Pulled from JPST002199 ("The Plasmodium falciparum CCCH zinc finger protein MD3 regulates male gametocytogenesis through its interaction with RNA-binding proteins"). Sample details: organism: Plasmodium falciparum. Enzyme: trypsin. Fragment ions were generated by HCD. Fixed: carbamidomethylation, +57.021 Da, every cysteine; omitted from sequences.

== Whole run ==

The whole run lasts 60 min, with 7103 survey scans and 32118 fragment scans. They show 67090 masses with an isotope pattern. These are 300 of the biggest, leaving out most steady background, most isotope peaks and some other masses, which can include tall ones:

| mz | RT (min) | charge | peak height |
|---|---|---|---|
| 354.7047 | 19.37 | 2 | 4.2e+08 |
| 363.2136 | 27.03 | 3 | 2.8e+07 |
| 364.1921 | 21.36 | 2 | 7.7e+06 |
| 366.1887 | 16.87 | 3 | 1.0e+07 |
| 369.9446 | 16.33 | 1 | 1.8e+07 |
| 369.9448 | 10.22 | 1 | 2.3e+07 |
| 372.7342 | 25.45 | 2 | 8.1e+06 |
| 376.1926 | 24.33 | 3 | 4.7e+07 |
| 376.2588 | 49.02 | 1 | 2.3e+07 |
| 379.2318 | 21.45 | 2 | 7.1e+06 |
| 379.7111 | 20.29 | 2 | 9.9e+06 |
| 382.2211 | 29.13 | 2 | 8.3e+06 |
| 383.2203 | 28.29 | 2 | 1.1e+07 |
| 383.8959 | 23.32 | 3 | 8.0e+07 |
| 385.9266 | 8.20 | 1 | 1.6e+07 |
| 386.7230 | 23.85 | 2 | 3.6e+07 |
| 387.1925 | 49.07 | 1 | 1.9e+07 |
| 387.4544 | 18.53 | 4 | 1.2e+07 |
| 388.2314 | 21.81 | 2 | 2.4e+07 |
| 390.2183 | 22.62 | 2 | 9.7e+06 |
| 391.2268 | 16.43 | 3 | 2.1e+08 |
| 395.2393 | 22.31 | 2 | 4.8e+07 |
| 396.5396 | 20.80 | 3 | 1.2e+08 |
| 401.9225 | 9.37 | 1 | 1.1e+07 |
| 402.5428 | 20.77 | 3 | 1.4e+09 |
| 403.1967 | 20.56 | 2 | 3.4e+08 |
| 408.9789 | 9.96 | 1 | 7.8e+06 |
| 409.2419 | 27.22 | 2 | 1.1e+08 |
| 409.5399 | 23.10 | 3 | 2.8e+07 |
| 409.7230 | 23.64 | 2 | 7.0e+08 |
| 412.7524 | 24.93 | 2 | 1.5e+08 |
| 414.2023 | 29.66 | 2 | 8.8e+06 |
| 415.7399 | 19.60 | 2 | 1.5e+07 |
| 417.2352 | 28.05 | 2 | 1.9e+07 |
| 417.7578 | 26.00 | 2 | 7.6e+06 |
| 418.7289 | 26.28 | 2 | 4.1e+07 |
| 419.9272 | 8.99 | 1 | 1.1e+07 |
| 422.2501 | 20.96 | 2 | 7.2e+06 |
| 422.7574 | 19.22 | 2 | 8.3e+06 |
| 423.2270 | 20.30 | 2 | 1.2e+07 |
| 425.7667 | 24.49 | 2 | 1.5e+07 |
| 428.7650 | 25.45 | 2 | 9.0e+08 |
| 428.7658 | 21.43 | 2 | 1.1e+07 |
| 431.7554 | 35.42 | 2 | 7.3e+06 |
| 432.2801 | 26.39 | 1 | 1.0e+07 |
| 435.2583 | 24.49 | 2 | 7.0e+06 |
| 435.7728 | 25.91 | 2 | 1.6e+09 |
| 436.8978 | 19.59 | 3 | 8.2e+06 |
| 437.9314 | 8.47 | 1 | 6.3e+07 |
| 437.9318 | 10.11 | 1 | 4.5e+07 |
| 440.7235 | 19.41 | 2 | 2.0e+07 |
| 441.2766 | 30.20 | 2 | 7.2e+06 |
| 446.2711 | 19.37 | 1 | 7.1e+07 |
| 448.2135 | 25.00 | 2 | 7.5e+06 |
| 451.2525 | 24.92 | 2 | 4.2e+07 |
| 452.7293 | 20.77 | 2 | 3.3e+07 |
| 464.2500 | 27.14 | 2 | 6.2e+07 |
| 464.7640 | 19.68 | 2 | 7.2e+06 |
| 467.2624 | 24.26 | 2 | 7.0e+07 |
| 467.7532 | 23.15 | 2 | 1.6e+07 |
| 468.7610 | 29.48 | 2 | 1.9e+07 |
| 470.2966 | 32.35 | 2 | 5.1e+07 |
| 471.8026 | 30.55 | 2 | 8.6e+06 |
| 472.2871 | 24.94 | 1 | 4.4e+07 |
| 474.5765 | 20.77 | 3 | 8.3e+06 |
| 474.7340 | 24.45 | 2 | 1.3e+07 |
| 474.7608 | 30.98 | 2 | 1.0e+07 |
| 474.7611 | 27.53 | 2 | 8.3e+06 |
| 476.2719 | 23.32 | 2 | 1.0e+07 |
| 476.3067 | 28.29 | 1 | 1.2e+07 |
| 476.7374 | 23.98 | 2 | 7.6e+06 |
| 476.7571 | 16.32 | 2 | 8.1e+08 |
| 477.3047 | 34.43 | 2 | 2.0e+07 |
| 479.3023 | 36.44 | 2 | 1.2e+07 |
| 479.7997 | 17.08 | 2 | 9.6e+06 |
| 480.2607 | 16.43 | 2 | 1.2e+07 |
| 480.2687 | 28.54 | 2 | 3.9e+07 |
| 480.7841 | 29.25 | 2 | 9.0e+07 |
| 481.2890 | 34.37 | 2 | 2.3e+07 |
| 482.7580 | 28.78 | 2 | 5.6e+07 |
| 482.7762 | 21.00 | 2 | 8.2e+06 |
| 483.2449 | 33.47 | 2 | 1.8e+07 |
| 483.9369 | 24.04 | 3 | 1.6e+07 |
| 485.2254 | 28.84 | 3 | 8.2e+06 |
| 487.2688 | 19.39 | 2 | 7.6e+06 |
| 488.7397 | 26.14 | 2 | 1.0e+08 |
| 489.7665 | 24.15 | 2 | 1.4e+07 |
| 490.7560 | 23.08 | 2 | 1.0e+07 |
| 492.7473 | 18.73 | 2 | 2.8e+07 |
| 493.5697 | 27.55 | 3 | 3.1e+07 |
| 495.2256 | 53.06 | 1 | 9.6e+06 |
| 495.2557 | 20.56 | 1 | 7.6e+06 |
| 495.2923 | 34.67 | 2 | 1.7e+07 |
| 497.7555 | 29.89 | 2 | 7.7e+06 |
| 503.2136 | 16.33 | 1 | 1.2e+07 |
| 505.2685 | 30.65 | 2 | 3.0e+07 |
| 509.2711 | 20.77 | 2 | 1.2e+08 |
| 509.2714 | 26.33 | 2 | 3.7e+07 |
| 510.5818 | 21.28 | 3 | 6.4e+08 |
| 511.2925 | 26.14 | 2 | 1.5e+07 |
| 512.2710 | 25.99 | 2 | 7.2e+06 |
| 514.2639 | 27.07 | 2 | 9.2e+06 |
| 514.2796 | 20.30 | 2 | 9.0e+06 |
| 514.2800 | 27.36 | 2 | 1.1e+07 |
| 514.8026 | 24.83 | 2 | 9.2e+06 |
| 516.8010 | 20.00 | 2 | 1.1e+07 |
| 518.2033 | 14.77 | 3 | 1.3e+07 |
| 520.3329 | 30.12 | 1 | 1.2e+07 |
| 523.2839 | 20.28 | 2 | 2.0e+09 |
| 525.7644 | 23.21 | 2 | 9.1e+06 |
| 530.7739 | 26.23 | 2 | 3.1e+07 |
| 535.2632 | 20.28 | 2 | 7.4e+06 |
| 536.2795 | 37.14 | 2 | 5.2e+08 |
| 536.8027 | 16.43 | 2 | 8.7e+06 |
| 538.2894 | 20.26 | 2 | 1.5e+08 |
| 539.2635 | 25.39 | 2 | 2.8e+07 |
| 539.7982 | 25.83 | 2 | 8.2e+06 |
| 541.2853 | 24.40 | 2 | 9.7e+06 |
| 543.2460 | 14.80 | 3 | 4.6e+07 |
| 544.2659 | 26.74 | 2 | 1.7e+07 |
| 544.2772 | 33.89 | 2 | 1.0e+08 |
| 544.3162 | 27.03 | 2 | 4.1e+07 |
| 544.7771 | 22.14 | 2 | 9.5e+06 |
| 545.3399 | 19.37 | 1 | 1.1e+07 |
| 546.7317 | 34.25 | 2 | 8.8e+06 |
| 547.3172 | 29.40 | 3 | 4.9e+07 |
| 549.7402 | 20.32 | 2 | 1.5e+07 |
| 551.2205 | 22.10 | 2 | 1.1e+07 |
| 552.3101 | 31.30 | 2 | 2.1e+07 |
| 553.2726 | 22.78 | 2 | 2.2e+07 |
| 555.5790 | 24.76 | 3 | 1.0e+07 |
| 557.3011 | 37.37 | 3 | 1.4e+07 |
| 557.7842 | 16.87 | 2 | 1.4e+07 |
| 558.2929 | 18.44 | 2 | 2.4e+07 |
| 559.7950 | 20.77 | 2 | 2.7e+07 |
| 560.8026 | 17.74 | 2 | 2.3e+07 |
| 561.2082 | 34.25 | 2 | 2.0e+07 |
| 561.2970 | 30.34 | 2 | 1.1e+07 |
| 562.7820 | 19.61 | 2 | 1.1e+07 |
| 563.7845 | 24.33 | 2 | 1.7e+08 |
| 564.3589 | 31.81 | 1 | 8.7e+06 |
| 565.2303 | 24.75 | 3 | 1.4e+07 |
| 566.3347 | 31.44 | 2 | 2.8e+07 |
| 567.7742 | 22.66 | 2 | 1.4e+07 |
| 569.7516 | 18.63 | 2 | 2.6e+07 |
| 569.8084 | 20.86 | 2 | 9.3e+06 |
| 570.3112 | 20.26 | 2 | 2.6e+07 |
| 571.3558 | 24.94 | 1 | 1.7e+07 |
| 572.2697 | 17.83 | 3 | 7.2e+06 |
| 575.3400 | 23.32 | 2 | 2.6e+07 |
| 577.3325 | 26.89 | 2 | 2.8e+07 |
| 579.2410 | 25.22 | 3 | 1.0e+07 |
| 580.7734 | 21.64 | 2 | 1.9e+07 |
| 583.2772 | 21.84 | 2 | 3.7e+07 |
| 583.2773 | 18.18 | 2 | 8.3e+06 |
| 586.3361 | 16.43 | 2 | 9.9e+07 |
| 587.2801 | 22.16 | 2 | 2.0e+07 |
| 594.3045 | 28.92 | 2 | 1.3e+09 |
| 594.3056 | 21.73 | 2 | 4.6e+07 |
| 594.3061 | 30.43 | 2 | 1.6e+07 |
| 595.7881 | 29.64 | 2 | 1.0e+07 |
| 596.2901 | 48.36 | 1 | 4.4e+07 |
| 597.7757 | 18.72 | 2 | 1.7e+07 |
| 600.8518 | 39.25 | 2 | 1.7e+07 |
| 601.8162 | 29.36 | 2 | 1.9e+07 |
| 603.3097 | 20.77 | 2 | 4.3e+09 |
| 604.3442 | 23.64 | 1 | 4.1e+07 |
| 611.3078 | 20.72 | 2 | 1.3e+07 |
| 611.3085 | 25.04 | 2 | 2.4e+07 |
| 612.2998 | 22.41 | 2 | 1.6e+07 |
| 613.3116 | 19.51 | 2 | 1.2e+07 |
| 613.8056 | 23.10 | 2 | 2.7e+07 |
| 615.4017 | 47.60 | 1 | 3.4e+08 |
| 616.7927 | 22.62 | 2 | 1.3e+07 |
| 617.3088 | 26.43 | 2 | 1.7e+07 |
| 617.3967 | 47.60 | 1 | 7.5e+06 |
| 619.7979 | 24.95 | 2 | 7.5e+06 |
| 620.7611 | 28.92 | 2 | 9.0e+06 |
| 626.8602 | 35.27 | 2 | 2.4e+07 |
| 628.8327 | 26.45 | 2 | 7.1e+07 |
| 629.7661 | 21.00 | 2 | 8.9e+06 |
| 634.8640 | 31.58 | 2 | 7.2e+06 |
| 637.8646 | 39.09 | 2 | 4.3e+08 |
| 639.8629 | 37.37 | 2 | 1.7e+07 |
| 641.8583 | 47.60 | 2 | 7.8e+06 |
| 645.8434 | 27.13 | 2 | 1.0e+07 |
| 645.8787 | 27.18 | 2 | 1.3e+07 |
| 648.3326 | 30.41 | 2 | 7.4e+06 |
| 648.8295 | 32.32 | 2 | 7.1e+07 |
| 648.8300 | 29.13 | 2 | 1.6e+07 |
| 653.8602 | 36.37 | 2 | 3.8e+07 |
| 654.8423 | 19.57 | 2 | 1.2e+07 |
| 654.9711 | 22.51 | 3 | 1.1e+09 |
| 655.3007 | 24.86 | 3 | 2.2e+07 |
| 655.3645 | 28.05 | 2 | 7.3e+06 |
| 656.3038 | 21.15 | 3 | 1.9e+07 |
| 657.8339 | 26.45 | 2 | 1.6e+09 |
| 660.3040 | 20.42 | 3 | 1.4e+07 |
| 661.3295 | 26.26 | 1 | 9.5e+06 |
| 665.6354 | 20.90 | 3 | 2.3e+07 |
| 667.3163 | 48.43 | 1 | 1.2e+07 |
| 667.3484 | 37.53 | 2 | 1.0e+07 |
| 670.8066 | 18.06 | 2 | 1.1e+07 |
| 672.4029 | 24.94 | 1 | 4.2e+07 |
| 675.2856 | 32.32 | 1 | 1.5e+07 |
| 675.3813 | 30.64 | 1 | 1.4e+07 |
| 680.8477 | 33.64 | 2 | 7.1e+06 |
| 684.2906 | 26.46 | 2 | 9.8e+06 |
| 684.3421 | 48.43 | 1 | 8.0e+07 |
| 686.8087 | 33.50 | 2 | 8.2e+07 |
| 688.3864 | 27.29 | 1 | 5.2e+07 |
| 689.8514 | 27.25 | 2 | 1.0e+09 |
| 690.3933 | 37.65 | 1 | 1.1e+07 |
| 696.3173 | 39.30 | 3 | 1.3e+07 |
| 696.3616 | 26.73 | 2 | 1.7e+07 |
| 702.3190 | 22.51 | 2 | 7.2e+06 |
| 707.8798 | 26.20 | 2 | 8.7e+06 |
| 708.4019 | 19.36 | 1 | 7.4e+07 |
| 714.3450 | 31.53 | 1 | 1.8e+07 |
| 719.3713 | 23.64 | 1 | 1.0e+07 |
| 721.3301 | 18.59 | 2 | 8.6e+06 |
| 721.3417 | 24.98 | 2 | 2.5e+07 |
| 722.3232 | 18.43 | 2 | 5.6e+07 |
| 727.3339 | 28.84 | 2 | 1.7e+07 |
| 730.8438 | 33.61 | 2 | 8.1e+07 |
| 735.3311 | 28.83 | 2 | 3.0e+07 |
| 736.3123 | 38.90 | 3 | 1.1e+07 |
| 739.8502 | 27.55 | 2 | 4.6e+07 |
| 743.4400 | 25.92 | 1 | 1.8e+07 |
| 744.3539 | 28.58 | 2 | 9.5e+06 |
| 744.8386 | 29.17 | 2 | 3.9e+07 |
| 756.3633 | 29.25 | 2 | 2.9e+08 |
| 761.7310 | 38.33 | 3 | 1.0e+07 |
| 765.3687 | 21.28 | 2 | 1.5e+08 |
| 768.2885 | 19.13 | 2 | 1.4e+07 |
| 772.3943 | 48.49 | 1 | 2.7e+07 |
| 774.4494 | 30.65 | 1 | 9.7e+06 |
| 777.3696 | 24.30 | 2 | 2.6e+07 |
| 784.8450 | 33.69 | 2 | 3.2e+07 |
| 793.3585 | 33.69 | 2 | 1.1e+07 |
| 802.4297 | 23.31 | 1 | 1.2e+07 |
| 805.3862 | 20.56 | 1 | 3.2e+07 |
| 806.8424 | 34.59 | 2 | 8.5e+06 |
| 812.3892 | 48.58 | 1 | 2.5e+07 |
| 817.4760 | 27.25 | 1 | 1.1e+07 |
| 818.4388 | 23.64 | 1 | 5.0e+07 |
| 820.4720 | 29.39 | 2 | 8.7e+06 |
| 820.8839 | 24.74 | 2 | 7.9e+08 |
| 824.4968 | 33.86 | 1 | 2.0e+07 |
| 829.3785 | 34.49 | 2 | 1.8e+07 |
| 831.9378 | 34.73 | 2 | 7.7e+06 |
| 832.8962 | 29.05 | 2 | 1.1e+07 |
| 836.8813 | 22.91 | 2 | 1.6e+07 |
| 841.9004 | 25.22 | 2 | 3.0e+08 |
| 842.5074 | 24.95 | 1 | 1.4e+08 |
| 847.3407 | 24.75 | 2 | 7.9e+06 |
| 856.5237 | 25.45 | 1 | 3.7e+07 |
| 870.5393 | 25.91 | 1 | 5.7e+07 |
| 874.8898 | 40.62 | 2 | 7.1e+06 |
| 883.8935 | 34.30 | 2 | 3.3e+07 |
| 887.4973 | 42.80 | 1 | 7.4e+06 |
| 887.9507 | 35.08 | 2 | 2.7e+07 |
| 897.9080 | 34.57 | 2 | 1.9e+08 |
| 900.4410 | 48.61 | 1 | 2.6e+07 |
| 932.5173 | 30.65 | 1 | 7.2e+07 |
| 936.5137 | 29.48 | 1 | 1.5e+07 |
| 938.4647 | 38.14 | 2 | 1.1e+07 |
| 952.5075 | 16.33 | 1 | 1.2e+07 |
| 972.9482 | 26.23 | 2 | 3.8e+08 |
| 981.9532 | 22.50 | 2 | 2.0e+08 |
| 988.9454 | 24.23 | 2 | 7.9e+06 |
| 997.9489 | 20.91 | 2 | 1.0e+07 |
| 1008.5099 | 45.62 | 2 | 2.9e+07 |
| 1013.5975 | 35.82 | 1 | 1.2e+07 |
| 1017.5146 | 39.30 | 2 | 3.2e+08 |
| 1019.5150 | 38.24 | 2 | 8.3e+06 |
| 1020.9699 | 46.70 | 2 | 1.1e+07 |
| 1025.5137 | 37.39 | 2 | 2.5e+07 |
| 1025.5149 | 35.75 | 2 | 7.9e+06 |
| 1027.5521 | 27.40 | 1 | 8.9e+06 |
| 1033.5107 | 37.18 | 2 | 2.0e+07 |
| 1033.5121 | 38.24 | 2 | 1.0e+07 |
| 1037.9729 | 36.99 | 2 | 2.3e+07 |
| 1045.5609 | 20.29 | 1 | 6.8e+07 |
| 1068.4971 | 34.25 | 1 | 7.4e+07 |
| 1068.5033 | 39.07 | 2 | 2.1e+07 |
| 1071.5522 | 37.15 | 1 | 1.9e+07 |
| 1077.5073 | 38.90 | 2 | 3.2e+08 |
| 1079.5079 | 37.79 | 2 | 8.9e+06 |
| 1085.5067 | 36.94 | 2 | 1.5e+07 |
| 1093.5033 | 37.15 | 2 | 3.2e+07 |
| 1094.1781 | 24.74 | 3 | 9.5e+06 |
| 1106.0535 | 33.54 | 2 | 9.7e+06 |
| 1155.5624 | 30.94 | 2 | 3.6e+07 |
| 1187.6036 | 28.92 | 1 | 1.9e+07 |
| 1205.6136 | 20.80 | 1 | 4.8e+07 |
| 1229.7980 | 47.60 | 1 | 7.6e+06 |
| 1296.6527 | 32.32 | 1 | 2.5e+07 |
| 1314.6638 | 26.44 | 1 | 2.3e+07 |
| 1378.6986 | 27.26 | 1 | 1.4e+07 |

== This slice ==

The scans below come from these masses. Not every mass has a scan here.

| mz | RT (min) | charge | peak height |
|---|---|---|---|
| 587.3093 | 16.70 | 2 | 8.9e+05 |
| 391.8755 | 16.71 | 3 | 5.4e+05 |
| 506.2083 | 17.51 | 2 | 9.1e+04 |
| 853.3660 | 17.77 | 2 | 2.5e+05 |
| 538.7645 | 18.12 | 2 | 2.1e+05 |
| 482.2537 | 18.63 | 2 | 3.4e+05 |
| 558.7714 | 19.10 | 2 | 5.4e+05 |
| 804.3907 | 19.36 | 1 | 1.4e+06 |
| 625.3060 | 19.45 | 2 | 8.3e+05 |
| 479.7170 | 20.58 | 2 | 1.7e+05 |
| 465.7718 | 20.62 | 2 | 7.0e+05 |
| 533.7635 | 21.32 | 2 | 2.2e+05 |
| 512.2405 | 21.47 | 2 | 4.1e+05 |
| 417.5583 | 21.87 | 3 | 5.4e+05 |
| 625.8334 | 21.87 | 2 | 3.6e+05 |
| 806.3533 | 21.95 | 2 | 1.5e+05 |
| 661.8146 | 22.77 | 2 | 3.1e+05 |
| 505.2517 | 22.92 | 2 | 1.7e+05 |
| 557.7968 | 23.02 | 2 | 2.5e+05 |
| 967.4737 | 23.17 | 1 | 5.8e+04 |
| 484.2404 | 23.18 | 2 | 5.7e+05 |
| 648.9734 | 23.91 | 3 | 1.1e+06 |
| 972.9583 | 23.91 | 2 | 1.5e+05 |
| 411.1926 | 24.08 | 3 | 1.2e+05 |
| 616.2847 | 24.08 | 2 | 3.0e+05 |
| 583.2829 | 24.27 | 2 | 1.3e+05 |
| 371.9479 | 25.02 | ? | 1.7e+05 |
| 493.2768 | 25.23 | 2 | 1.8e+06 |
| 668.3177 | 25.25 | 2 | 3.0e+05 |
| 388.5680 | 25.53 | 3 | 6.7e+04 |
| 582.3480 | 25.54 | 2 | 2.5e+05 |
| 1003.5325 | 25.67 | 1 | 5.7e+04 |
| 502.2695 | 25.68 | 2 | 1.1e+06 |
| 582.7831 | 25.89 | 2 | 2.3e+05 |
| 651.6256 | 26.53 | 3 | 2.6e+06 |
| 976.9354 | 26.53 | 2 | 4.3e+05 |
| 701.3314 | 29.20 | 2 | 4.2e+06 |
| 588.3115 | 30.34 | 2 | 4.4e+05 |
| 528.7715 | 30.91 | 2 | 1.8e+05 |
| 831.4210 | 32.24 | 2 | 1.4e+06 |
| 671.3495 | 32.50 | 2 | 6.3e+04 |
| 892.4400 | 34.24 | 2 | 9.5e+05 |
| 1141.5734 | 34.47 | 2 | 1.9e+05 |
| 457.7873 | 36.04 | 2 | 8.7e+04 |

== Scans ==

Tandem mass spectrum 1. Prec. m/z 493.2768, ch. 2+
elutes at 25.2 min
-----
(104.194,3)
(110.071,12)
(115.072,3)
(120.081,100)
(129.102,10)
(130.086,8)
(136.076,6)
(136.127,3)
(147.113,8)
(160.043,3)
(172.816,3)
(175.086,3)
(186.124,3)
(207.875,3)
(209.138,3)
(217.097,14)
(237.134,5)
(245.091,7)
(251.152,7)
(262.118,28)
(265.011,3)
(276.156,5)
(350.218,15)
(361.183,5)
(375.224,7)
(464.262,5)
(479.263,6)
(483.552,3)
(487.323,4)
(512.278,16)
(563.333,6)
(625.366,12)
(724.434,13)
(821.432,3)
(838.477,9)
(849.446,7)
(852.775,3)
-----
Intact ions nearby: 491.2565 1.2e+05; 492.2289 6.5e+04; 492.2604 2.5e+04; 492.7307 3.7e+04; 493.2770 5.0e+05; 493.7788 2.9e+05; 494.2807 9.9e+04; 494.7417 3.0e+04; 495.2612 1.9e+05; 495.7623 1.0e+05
Top hit: FNVLHVEK
Confidence: near certain, 99%
What each peak is:
110.071,H immonium
120.081,F immonium
129.102,y1-18
130.086,y1-17
147.113,y1
209.138,int(HV-28)
237.134,int(HV)
245.091,b2-17
251.152,int(LH)
262.118,b2
276.156,y2
350.218,int(VLH)
361.183,b3
375.224,y3
464.262,int(NVLH)
479.263,int(LHVE)
512.278,y4
625.366,y5
724.434,y6
821.432,b7-18
838.477,y7

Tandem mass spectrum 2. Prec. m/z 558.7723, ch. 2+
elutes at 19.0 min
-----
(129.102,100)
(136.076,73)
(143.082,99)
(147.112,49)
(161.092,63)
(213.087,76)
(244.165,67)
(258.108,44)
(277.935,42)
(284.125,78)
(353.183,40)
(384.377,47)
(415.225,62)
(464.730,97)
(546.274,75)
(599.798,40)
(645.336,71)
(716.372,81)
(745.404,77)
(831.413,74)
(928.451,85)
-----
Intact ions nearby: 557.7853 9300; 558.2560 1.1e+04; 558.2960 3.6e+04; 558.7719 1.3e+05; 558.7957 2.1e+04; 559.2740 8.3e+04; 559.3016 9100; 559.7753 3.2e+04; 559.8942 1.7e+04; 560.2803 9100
Top hit: no confident match

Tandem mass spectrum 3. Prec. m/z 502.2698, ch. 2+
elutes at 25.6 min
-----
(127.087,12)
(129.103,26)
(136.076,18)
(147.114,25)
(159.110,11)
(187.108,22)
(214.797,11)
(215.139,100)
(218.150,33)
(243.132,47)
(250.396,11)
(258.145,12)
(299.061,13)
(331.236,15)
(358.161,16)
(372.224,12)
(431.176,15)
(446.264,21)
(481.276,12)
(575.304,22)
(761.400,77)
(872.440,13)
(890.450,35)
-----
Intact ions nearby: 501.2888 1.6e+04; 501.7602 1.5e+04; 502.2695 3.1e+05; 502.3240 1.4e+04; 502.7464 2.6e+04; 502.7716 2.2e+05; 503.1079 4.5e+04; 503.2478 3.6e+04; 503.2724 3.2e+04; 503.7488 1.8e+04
Top hit: IESVEDLAK
Confidence: near certain, 99%
What each peak is:
129.103,y1-18
147.114,y1
187.108,int(SV)
215.139,a2
218.150,y2
243.132,b2
331.236,y3
358.161,int(EDL)
431.176,int(SVED)
446.264,y4
575.304,y5
761.400,y7
872.440,y8-18
890.450,y8

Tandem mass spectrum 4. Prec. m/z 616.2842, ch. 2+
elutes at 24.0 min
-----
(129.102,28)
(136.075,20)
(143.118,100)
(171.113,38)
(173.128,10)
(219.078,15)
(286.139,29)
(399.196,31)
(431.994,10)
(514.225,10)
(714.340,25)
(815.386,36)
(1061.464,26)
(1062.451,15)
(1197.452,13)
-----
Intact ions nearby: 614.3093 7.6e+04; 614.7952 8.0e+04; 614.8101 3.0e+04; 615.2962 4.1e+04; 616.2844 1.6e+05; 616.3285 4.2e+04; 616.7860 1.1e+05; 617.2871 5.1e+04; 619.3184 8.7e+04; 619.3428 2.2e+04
Top hit: GIDMTSLDHDK
Confidence: near certain, 99%
What each peak is:
129.102,y1-18
143.118,a2
171.113,b2
286.139,b3
399.196,y3
514.225,y4
714.340,y6
815.386,y7
1061.464,y9

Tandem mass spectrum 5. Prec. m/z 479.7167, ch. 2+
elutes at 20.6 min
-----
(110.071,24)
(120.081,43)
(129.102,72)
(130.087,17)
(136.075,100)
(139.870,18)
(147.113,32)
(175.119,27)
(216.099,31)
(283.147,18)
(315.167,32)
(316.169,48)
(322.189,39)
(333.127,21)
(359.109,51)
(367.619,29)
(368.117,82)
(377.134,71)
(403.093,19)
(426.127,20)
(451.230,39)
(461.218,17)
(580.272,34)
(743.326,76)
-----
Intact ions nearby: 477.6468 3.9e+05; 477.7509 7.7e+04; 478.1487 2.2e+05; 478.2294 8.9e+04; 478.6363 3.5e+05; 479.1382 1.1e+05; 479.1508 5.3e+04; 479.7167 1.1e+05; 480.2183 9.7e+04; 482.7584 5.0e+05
Top hit: TNYEEFR
Confidence: near certain, 99%
What each peak is:
120.081,F immonium
136.075,Y immonium
175.119,y1
216.099,b2
322.189,y2
451.230,y3
580.272,y4
743.326,y5

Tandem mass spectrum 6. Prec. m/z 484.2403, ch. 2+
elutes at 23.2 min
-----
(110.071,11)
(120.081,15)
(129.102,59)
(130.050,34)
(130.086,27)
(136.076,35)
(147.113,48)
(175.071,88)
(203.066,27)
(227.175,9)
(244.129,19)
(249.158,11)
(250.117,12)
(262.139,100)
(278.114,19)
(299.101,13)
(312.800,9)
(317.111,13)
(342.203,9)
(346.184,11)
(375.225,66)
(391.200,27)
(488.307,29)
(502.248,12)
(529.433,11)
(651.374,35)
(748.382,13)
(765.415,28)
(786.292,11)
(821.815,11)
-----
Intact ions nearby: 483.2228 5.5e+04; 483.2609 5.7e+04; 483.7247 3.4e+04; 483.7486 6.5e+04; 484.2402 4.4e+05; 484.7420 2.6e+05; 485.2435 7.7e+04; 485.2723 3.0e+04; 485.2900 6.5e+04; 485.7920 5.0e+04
Top hit: DSNYLIDK
Confidence: near certain, 99%
What each peak is:
129.102,y1-18
130.086,y1-17
136.076,Y immonium
147.113,y1
175.071,a2
203.066,b2
227.175,int(LI)
244.129,y2-18
250.117,int(NY-28)
262.139,y2
278.114,int(NY)
299.101,b3-18
317.111,b3
342.203,int(LID)
375.225,y3
391.200,int(NYL)
488.307,y4
651.374,y5
748.382,y6-17
765.415,y6

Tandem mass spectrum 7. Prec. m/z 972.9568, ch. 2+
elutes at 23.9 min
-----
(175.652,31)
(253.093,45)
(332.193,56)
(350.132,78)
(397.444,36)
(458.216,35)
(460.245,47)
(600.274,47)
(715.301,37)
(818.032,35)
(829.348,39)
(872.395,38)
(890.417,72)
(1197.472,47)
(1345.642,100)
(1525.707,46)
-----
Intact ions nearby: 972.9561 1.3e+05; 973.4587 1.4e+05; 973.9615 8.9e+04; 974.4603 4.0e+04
Top hit: YGEIHDNLLNSNDQGQK
Confidence: very likely, 90%
What each peak is:
253.093,int(HD)
332.193,y3
350.132,b3
460.245,y4
600.274,b5
715.301,b6
829.348,b7
872.395,y8-18
1345.642,y12

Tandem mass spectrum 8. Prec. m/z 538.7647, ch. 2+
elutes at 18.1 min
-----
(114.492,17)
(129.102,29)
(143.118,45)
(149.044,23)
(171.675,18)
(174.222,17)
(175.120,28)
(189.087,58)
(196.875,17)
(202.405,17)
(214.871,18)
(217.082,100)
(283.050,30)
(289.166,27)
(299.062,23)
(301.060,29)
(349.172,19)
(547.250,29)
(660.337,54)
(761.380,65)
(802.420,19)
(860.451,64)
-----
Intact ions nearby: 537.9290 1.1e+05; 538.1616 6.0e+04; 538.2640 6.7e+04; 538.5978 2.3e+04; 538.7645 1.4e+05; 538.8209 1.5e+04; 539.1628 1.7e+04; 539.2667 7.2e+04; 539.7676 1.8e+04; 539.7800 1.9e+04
Top hit: SEVTIEENR
Confidence: near certain, 99%
What each peak is:
175.120,y1
189.087,a2
217.082,b2
289.166,y2
547.250,y4
660.337,y5
761.380,y6
860.451,y7

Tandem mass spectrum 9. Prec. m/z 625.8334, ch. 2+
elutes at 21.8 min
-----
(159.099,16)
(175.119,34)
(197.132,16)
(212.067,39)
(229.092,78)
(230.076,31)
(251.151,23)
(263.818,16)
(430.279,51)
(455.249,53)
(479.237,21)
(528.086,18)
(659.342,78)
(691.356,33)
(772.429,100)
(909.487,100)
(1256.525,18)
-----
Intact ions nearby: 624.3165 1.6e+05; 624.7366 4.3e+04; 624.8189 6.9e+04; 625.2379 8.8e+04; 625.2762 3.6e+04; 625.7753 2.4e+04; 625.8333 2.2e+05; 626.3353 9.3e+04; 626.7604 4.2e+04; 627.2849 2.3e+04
Top hit: NNIHINDAAIR
Confidence: near certain, 99%
What each peak is:
175.119,y1
212.067,b2-17
229.092,b2
230.076,int(ND)
251.151,int(IH)
430.279,y4
455.249,y8^2+
479.237,b4
659.342,y6
772.429,y7
909.487,y8

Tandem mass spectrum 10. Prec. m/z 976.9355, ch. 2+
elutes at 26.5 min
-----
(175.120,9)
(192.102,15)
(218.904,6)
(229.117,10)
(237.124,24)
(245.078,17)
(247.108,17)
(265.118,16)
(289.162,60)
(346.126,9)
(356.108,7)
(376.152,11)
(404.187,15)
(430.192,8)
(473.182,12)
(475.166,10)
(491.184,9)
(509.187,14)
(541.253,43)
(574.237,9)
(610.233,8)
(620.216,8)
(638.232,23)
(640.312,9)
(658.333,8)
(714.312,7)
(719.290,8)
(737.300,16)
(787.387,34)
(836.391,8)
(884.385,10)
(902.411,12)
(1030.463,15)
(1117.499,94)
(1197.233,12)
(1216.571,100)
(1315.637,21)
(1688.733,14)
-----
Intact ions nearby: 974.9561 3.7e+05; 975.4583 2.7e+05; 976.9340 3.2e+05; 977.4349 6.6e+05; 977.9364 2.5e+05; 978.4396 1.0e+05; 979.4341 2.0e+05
Top hit: YTEDEVVSQDFVHDNR
Confidence: near certain, 99%
What each peak is:
175.120,y1
229.117,int(EV)
237.124,a2
245.078,int(ED)
247.108,b2-18
265.118,b2
289.162,y2
346.126,int(TED)
376.152,b3-18
404.187,y3
430.192,int(VSQD)
475.166,int(TEDE)
491.184,b4-18
509.187,b4
541.253,y4
610.233,a5
620.216,b5-18
638.232,b5
640.312,y5
658.333,y11^2+
719.290,b6-18
737.300,b6
787.387,y6
884.385,y7-18
902.411,y7
1030.463,y8
1117.499,y9
1216.571,y10
1315.637,y11
1688.733,y14

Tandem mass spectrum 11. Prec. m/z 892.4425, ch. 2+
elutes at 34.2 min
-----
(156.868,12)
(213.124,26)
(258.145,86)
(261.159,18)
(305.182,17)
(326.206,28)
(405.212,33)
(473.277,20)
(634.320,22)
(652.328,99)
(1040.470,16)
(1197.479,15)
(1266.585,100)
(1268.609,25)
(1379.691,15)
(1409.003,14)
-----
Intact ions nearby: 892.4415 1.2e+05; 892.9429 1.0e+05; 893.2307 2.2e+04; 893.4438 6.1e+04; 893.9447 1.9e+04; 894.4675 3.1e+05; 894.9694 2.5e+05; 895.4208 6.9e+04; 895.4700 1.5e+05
Top hit: SGLFLPESATEPSYTGK
Confidence: very likely, 90%
What each peak is:
258.145,b3
261.159,int(LF)
305.182,y3
405.212,b4
634.320,y6-18
652.328,y6
1266.585,y12

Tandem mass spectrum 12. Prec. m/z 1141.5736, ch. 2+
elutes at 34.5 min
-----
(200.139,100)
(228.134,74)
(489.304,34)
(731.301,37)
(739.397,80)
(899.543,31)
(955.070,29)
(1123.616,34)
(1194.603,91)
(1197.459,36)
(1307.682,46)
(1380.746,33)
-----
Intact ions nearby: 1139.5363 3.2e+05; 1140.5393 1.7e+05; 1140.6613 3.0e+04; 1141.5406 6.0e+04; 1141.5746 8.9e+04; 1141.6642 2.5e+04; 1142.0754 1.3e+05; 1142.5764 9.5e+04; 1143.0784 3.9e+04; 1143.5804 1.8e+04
Top hit: NIYDANGNLINNNISYTQLK
Confidence: very likely, 90%
What each peak is:
200.139,a2
228.134,b2
489.304,y4
731.301,b7-17
739.397,y6
1194.603,y10
1307.682,y11

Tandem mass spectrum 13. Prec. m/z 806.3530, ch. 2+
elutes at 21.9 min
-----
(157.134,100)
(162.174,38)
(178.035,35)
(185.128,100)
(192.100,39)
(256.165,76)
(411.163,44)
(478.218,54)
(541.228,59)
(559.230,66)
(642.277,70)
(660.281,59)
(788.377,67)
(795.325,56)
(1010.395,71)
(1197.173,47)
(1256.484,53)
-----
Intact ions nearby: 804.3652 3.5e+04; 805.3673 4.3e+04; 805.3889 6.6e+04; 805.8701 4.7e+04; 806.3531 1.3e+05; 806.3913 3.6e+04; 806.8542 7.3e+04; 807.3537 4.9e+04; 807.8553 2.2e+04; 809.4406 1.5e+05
Top hit: ALATMNSQDMASDEK
Confidence: very likely, 90%
What each peak is:
157.134,a2
185.128,b2
256.165,b3
478.218,y4
795.325,y7
1010.395,y9

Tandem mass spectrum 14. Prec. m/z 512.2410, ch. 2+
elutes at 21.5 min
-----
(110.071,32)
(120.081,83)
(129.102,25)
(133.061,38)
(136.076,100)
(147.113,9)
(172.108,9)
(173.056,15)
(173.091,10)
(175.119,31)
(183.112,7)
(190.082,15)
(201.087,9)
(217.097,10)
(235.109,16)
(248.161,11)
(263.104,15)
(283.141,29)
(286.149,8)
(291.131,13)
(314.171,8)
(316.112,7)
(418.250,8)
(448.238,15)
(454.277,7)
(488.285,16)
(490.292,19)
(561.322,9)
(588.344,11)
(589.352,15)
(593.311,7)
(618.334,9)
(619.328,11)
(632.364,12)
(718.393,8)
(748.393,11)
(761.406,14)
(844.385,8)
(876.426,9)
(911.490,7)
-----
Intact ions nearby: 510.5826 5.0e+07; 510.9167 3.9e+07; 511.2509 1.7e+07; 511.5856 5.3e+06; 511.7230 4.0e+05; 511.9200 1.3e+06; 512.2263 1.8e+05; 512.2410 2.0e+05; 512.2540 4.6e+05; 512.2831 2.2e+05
Top hit: unassigned
A peptide near this m/z would explain some peaks: FDEAIAETK, 2+, precursor 512.25. Ions: y1 147.113, y2 248.161, b2 263.104, y4 448.238, y5 561.322, y6 632.364, y7 761.406, y8 876.426

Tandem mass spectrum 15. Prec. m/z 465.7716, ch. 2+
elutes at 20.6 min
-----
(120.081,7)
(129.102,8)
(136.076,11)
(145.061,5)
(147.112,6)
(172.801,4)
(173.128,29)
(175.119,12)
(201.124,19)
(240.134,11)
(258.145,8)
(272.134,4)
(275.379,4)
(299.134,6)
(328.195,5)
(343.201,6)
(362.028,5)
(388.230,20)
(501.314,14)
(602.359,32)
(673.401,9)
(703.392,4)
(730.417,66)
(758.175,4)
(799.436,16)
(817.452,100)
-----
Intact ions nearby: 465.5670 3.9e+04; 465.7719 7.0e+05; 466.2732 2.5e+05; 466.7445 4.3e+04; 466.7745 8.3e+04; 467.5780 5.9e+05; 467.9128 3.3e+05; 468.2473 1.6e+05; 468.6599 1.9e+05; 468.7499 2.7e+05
Top hit: ISGATIVNR
Confidence: near certain, 99%
What each peak is:
145.061,int(SG)
173.128,a2
175.119,y1
201.124,b2
240.134,b3-18
258.145,b3
272.134,y2-17
328.195,y6-18^2+
388.230,y3
501.314,y4
602.359,y5
673.401,y6
730.417,y7
799.436,y8-18
817.452,y8

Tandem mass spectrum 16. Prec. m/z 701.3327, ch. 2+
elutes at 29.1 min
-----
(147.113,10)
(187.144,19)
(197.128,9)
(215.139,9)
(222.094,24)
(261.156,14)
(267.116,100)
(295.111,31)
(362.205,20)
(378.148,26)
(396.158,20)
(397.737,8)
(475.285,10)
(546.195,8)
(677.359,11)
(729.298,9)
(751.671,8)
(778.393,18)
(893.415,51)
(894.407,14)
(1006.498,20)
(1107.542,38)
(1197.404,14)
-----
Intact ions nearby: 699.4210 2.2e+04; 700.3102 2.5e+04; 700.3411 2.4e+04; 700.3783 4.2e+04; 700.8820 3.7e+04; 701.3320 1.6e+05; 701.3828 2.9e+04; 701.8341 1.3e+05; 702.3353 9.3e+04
Top hit: MYTIDTSDLTNK
Confidence: near certain, 99%
What each peak is:
147.113,y1
187.144,int(TI-28)
197.128,int(TI-18)
215.139,int(TI)
261.156,y2
267.116,a2
295.111,b2
362.205,y3
378.148,b3-18
396.158,b3
475.285,y4
677.359,y6
778.393,y7
893.415,y8
1006.498,y9
1107.542,y10

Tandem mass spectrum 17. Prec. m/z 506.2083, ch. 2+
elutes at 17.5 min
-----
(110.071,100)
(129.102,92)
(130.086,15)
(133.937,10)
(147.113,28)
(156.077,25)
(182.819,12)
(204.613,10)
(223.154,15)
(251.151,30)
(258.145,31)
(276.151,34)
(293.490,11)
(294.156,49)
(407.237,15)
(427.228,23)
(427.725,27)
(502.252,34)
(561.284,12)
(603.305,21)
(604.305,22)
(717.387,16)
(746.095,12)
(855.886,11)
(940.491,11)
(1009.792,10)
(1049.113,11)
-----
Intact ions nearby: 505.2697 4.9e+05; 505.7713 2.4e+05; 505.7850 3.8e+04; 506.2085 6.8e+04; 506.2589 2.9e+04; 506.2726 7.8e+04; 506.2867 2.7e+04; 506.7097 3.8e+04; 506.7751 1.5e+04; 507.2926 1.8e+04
Top hit: no reliable match

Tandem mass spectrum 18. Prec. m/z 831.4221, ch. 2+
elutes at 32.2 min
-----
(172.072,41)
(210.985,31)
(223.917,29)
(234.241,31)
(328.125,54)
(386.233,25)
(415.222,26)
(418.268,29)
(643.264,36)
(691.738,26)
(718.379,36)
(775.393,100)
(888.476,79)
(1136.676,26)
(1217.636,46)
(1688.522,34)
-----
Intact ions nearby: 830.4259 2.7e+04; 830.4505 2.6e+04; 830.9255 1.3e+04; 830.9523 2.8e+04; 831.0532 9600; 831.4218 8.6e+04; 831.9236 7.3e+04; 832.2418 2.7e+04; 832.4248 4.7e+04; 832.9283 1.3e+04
Top hit: NGSSVDTLLGANDSALK
Confidence: very likely, 90%
What each peak is:
172.072,b2
328.125,b4-18
418.268,y4
643.264,b7-18
718.379,y7
775.393,y8
888.476,y9
1217.636,y12

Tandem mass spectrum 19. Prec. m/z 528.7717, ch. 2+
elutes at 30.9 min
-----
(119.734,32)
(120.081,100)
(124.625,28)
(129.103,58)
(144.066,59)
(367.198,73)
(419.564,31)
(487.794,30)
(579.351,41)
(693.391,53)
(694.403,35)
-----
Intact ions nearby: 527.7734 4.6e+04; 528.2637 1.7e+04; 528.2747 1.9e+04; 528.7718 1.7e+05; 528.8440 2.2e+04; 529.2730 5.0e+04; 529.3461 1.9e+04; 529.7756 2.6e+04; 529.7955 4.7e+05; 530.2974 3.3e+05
Top hit: DTFNVIGYK
Confidence: very likely, 90%
What each peak is:
120.081,F immonium
129.103,y1-18
367.198,y3
579.351,y5
693.391,y6

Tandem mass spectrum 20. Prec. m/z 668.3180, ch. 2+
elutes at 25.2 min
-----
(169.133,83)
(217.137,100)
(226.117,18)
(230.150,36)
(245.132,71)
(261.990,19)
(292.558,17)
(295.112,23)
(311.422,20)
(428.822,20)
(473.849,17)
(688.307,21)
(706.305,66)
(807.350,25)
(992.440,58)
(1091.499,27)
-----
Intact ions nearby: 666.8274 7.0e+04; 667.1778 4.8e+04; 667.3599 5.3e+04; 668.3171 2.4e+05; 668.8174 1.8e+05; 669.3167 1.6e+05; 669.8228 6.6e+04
Top hit: IMVANTPMDTDK
Confidence: very likely, 90%
What each peak is:
217.137,a2
245.132,b2
688.307,y6-18
706.305,y6
807.350,y7
992.440,y9
1091.499,y10

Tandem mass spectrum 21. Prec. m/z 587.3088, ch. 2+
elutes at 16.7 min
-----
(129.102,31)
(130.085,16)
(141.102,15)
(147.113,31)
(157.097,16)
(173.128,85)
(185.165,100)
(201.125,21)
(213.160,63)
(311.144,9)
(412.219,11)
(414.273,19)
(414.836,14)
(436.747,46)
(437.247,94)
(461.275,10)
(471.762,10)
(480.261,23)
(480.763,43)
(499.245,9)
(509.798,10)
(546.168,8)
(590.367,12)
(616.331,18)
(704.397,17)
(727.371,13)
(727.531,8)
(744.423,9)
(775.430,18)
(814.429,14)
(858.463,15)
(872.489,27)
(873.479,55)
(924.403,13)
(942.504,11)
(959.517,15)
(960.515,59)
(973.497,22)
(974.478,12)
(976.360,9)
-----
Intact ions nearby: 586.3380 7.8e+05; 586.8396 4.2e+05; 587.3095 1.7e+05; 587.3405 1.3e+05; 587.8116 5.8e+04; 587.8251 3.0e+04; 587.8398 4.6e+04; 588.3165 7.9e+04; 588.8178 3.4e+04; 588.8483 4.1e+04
Top hit: SLDNKSDGPLK
Confidence: near certain, 99%
What each peak is:
129.102,y1-18
130.085,y1-17
147.113,y1
173.128,a2
201.125,b2
414.273,y4
616.331,y6
744.423,y7
858.463,y8
973.497,y9
Likely also present: VLSPADKTNVK, 2+, precursor 586.34. Ions: b2 213.160, y4 461.275, y6 704.397, y7 775.430, y8 872.489, y9 959.517

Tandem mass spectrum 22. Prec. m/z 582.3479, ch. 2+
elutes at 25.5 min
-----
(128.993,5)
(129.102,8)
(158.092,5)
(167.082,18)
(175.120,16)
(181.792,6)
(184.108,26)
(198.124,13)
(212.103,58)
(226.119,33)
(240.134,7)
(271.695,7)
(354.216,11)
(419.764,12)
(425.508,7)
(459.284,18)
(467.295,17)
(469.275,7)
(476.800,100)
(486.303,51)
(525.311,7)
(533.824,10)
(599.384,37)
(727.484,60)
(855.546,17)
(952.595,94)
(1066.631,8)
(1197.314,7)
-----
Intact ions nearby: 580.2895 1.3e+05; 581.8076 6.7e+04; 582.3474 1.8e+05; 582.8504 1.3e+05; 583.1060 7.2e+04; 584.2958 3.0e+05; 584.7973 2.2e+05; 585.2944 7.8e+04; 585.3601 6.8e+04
Top hit: PNPQKLPITR
Confidence: near certain, 99%
What each peak is:
158.092,y1-17
175.120,y1
184.108,a2
198.124,int(PQ-28)
212.103,b2
226.119,int(PQ)
354.216,int(PQK)
419.764,y7-17^2+
467.295,int(PQKL)
469.275,y4-17
476.800,y8^2+
486.303,y4
525.311,y9-17^2+
533.824,y9^2+
599.384,y5
727.484,y6
855.546,y7
952.595,y8
1066.631,y9

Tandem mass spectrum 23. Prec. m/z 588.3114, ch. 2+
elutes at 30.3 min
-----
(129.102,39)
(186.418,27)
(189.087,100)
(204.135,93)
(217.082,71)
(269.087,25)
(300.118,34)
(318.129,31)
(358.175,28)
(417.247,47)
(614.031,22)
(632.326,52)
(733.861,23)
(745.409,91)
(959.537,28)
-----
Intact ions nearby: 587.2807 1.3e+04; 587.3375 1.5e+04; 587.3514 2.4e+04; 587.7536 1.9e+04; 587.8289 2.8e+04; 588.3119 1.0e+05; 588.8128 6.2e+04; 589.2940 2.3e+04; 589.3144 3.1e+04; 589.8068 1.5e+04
Top hit: SETLLNLEEK
Confidence: very likely, 90%
What each peak is:
129.102,y1-18
189.087,a2
217.082,b2
300.118,b3-18
318.129,b3
632.326,y5
745.409,y6
959.537,y8

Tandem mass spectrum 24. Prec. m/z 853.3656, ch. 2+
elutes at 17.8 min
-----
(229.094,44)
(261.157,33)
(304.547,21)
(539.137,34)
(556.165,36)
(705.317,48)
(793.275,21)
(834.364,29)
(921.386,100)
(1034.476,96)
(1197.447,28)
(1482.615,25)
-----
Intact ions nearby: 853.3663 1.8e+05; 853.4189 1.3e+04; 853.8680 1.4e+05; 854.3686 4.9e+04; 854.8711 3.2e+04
Top hit: NNNDDVLSESNNENK
Confidence: very likely, 90%
What each peak is:
229.094,b2
261.157,y2
556.165,b5-17
705.317,y6
834.364,y7
921.386,y8
1034.476,y9

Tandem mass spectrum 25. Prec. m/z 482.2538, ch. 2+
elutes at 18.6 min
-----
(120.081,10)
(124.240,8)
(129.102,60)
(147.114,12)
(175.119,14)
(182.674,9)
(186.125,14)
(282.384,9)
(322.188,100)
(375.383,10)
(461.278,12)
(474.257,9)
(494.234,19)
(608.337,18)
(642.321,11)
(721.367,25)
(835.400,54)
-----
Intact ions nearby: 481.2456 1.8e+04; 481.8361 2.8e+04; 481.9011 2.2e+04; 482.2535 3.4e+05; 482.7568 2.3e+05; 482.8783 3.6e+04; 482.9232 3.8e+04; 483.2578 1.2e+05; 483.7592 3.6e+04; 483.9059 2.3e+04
Top hit: KNNLGDFR
Confidence: near certain, 99%
What each peak is:
120.081,F immonium
175.119,y1
322.188,y2
494.234,y4
642.321,b6
721.367,y6
835.400,y7

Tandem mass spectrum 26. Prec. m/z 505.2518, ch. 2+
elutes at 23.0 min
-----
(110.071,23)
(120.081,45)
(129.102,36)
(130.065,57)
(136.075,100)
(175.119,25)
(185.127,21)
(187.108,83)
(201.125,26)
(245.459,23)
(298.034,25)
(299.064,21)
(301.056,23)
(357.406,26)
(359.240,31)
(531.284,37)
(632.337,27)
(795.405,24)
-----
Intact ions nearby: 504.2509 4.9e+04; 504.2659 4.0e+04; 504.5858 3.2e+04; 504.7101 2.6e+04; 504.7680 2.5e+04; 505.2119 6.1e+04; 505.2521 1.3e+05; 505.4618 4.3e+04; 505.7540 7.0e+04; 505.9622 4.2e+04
Top hit: DVYTGDALR
Confidence: very likely, 95%
What each peak is:
136.075,Y immonium
175.119,y1
185.127,int(AL)
187.108,a2
359.240,y3
531.284,y5
632.337,y6
795.405,y7

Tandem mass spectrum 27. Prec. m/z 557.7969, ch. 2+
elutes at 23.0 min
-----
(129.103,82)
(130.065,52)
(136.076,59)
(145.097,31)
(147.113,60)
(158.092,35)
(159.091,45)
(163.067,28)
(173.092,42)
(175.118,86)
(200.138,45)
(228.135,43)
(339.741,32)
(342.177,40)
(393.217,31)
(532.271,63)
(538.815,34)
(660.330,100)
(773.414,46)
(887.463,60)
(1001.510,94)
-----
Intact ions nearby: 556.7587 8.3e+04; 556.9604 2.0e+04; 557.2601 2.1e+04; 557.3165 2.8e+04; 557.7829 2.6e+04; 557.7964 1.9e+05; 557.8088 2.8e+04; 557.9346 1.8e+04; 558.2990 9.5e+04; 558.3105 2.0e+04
Top hit: INNIQELDR
Confidence: near certain, 99%
What each peak is:
158.092,y1-17
175.118,y1
200.138,a2
228.135,b2
342.177,b3
532.271,y4
660.330,y5
773.414,y6
887.463,y7
1001.510,y8

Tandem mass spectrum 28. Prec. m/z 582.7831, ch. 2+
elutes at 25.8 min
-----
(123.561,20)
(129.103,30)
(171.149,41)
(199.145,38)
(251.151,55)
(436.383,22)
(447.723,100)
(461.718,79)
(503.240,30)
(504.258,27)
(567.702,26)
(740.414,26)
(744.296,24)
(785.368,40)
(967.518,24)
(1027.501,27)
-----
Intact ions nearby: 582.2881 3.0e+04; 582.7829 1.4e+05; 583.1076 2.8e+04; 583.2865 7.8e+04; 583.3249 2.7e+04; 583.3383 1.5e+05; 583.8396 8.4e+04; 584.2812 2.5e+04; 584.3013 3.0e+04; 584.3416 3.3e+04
Top hit: unknown

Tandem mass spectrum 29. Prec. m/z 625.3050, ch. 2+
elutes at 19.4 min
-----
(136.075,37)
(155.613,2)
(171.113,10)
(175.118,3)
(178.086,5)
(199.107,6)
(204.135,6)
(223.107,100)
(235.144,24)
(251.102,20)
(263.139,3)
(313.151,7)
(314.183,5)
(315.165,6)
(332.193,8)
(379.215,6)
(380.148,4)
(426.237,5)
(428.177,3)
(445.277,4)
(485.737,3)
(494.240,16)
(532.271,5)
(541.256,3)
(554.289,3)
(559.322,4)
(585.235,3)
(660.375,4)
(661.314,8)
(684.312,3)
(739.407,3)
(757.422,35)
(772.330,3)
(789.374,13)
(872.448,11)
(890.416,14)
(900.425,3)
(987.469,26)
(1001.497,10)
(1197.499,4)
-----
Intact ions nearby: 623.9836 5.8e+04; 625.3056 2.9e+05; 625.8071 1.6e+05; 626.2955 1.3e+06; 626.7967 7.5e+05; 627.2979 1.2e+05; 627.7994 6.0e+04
Top hit: YVPTQEEVER
Confidence: near certain, 99%
What each peak is:
136.075,Y immonium
175.118,y1
235.144,a2
263.139,b2
332.193,a3
426.237,int(VPTQ)
494.240,y8^2+
532.271,y4
661.314,y5
789.374,y6
890.416,y7
987.469,y8
Likely also present: SYEDPTNIQGK, 2+, precursor 626.29. Ions: y2 204.135, b2 251.102, b3 380.148, y4 445.277, y5 559.322, y7 757.422, y8 872.448

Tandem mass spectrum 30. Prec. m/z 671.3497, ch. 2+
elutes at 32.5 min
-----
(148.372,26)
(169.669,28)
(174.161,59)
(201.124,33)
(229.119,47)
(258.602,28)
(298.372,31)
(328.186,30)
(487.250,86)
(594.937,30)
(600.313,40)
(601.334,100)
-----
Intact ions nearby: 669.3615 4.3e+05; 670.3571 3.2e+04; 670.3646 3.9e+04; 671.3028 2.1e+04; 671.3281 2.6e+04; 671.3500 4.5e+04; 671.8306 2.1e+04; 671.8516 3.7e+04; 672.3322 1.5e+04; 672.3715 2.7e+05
Top hit: EVVLDLADPENK
Confidence: very likely, 90%
What each peak is:
201.124,a2
229.119,b2
328.186,b3
487.250,y4

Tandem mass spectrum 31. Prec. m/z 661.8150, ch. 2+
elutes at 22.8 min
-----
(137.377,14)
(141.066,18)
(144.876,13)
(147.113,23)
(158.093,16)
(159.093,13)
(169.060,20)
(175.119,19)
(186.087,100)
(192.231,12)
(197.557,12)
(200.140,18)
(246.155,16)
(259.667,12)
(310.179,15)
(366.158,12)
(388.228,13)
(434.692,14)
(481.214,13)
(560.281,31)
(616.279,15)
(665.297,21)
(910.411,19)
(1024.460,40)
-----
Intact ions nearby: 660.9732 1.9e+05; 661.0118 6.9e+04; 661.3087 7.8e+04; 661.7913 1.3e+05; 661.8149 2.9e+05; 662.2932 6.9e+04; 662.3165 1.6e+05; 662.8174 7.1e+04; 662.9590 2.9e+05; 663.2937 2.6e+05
Top hit: ANINDLNEEYK
Confidence: near certain, 99%
What each peak is:
147.113,y1
158.093,a2
169.060,b2-17
186.087,b2
310.179,y2
910.411,y7
1024.460,y8

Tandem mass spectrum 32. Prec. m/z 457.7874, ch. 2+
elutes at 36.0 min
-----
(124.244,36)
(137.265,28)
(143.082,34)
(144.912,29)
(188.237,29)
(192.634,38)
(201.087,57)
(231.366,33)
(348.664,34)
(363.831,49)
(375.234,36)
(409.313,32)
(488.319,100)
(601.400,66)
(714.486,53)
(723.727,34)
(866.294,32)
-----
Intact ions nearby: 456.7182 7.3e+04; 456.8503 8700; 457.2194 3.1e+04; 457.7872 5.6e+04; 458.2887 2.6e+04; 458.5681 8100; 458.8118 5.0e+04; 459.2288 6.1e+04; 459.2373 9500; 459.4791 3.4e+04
Top hit: EALILSLR
Confidence: near certain, 98%
What each peak is:
201.087,b2
375.234,y3
488.319,y4
601.400,y5
714.486,y6

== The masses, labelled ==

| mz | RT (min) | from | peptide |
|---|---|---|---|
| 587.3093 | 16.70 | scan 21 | SLDNKSDGPLK |
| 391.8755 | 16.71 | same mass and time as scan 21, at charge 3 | SLDNKSDGPLK |
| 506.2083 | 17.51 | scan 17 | unassigned |
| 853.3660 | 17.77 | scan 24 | NNNDDVLSESNNENK |
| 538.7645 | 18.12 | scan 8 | SEVTIEENR |
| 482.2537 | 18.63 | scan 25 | KNNLGDFR |
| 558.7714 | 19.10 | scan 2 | unassigned |
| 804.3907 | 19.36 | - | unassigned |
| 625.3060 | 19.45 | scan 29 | YVPTQEEVER |
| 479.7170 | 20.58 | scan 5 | TNYEEFR |
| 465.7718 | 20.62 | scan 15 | ISGATIVNR |
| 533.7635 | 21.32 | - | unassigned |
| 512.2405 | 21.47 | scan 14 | unassigned |
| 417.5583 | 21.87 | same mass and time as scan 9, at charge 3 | NNIHINDAAIR |
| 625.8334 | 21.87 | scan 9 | NNIHINDAAIR |
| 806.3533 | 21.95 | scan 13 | ALATMNSQDMASDEK |
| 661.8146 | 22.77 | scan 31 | ANINDLNEEYK |
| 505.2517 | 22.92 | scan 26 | DVYTGDALR |
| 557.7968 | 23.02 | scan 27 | INNIQELDR |
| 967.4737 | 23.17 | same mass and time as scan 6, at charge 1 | DSNYLIDK |
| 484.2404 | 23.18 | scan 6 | DSNYLIDK |
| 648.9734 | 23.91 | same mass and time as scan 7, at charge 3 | YGEIHDNLLNSNDQGQK |
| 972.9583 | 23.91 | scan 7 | YGEIHDNLLNSNDQGQK |
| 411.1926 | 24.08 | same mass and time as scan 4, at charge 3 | GIDMTSLDHDK |
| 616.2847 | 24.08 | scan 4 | GIDMTSLDHDK |
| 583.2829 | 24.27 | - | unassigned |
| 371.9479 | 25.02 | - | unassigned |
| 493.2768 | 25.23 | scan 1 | FNVLHVEK |
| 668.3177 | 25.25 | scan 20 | IMVANTPMDTDK |
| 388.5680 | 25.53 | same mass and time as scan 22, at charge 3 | PNPQKLPITR |
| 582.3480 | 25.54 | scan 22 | PNPQKLPITR |
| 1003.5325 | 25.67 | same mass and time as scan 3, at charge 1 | IESVEDLAK |
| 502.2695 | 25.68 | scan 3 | IESVEDLAK |
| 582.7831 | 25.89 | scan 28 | unassigned |
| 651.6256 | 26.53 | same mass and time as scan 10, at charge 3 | YTEDEVVSQDFVHDNR |
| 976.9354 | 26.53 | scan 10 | YTEDEVVSQDFVHDNR |
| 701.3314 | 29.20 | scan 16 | MYTIDTSDLTNK |
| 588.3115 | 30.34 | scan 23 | SETLLNLEEK |
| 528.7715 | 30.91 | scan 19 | DTFNVIGYK |
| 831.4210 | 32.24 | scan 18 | NGSSVDTLLGANDSALK |
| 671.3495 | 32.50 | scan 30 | EVVLDLADPENK |
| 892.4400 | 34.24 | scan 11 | SGLFLPESATEPSYTGK |
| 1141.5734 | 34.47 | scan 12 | NIYDANGNLINNNISYTQLK |
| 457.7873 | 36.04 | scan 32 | EALILSLR |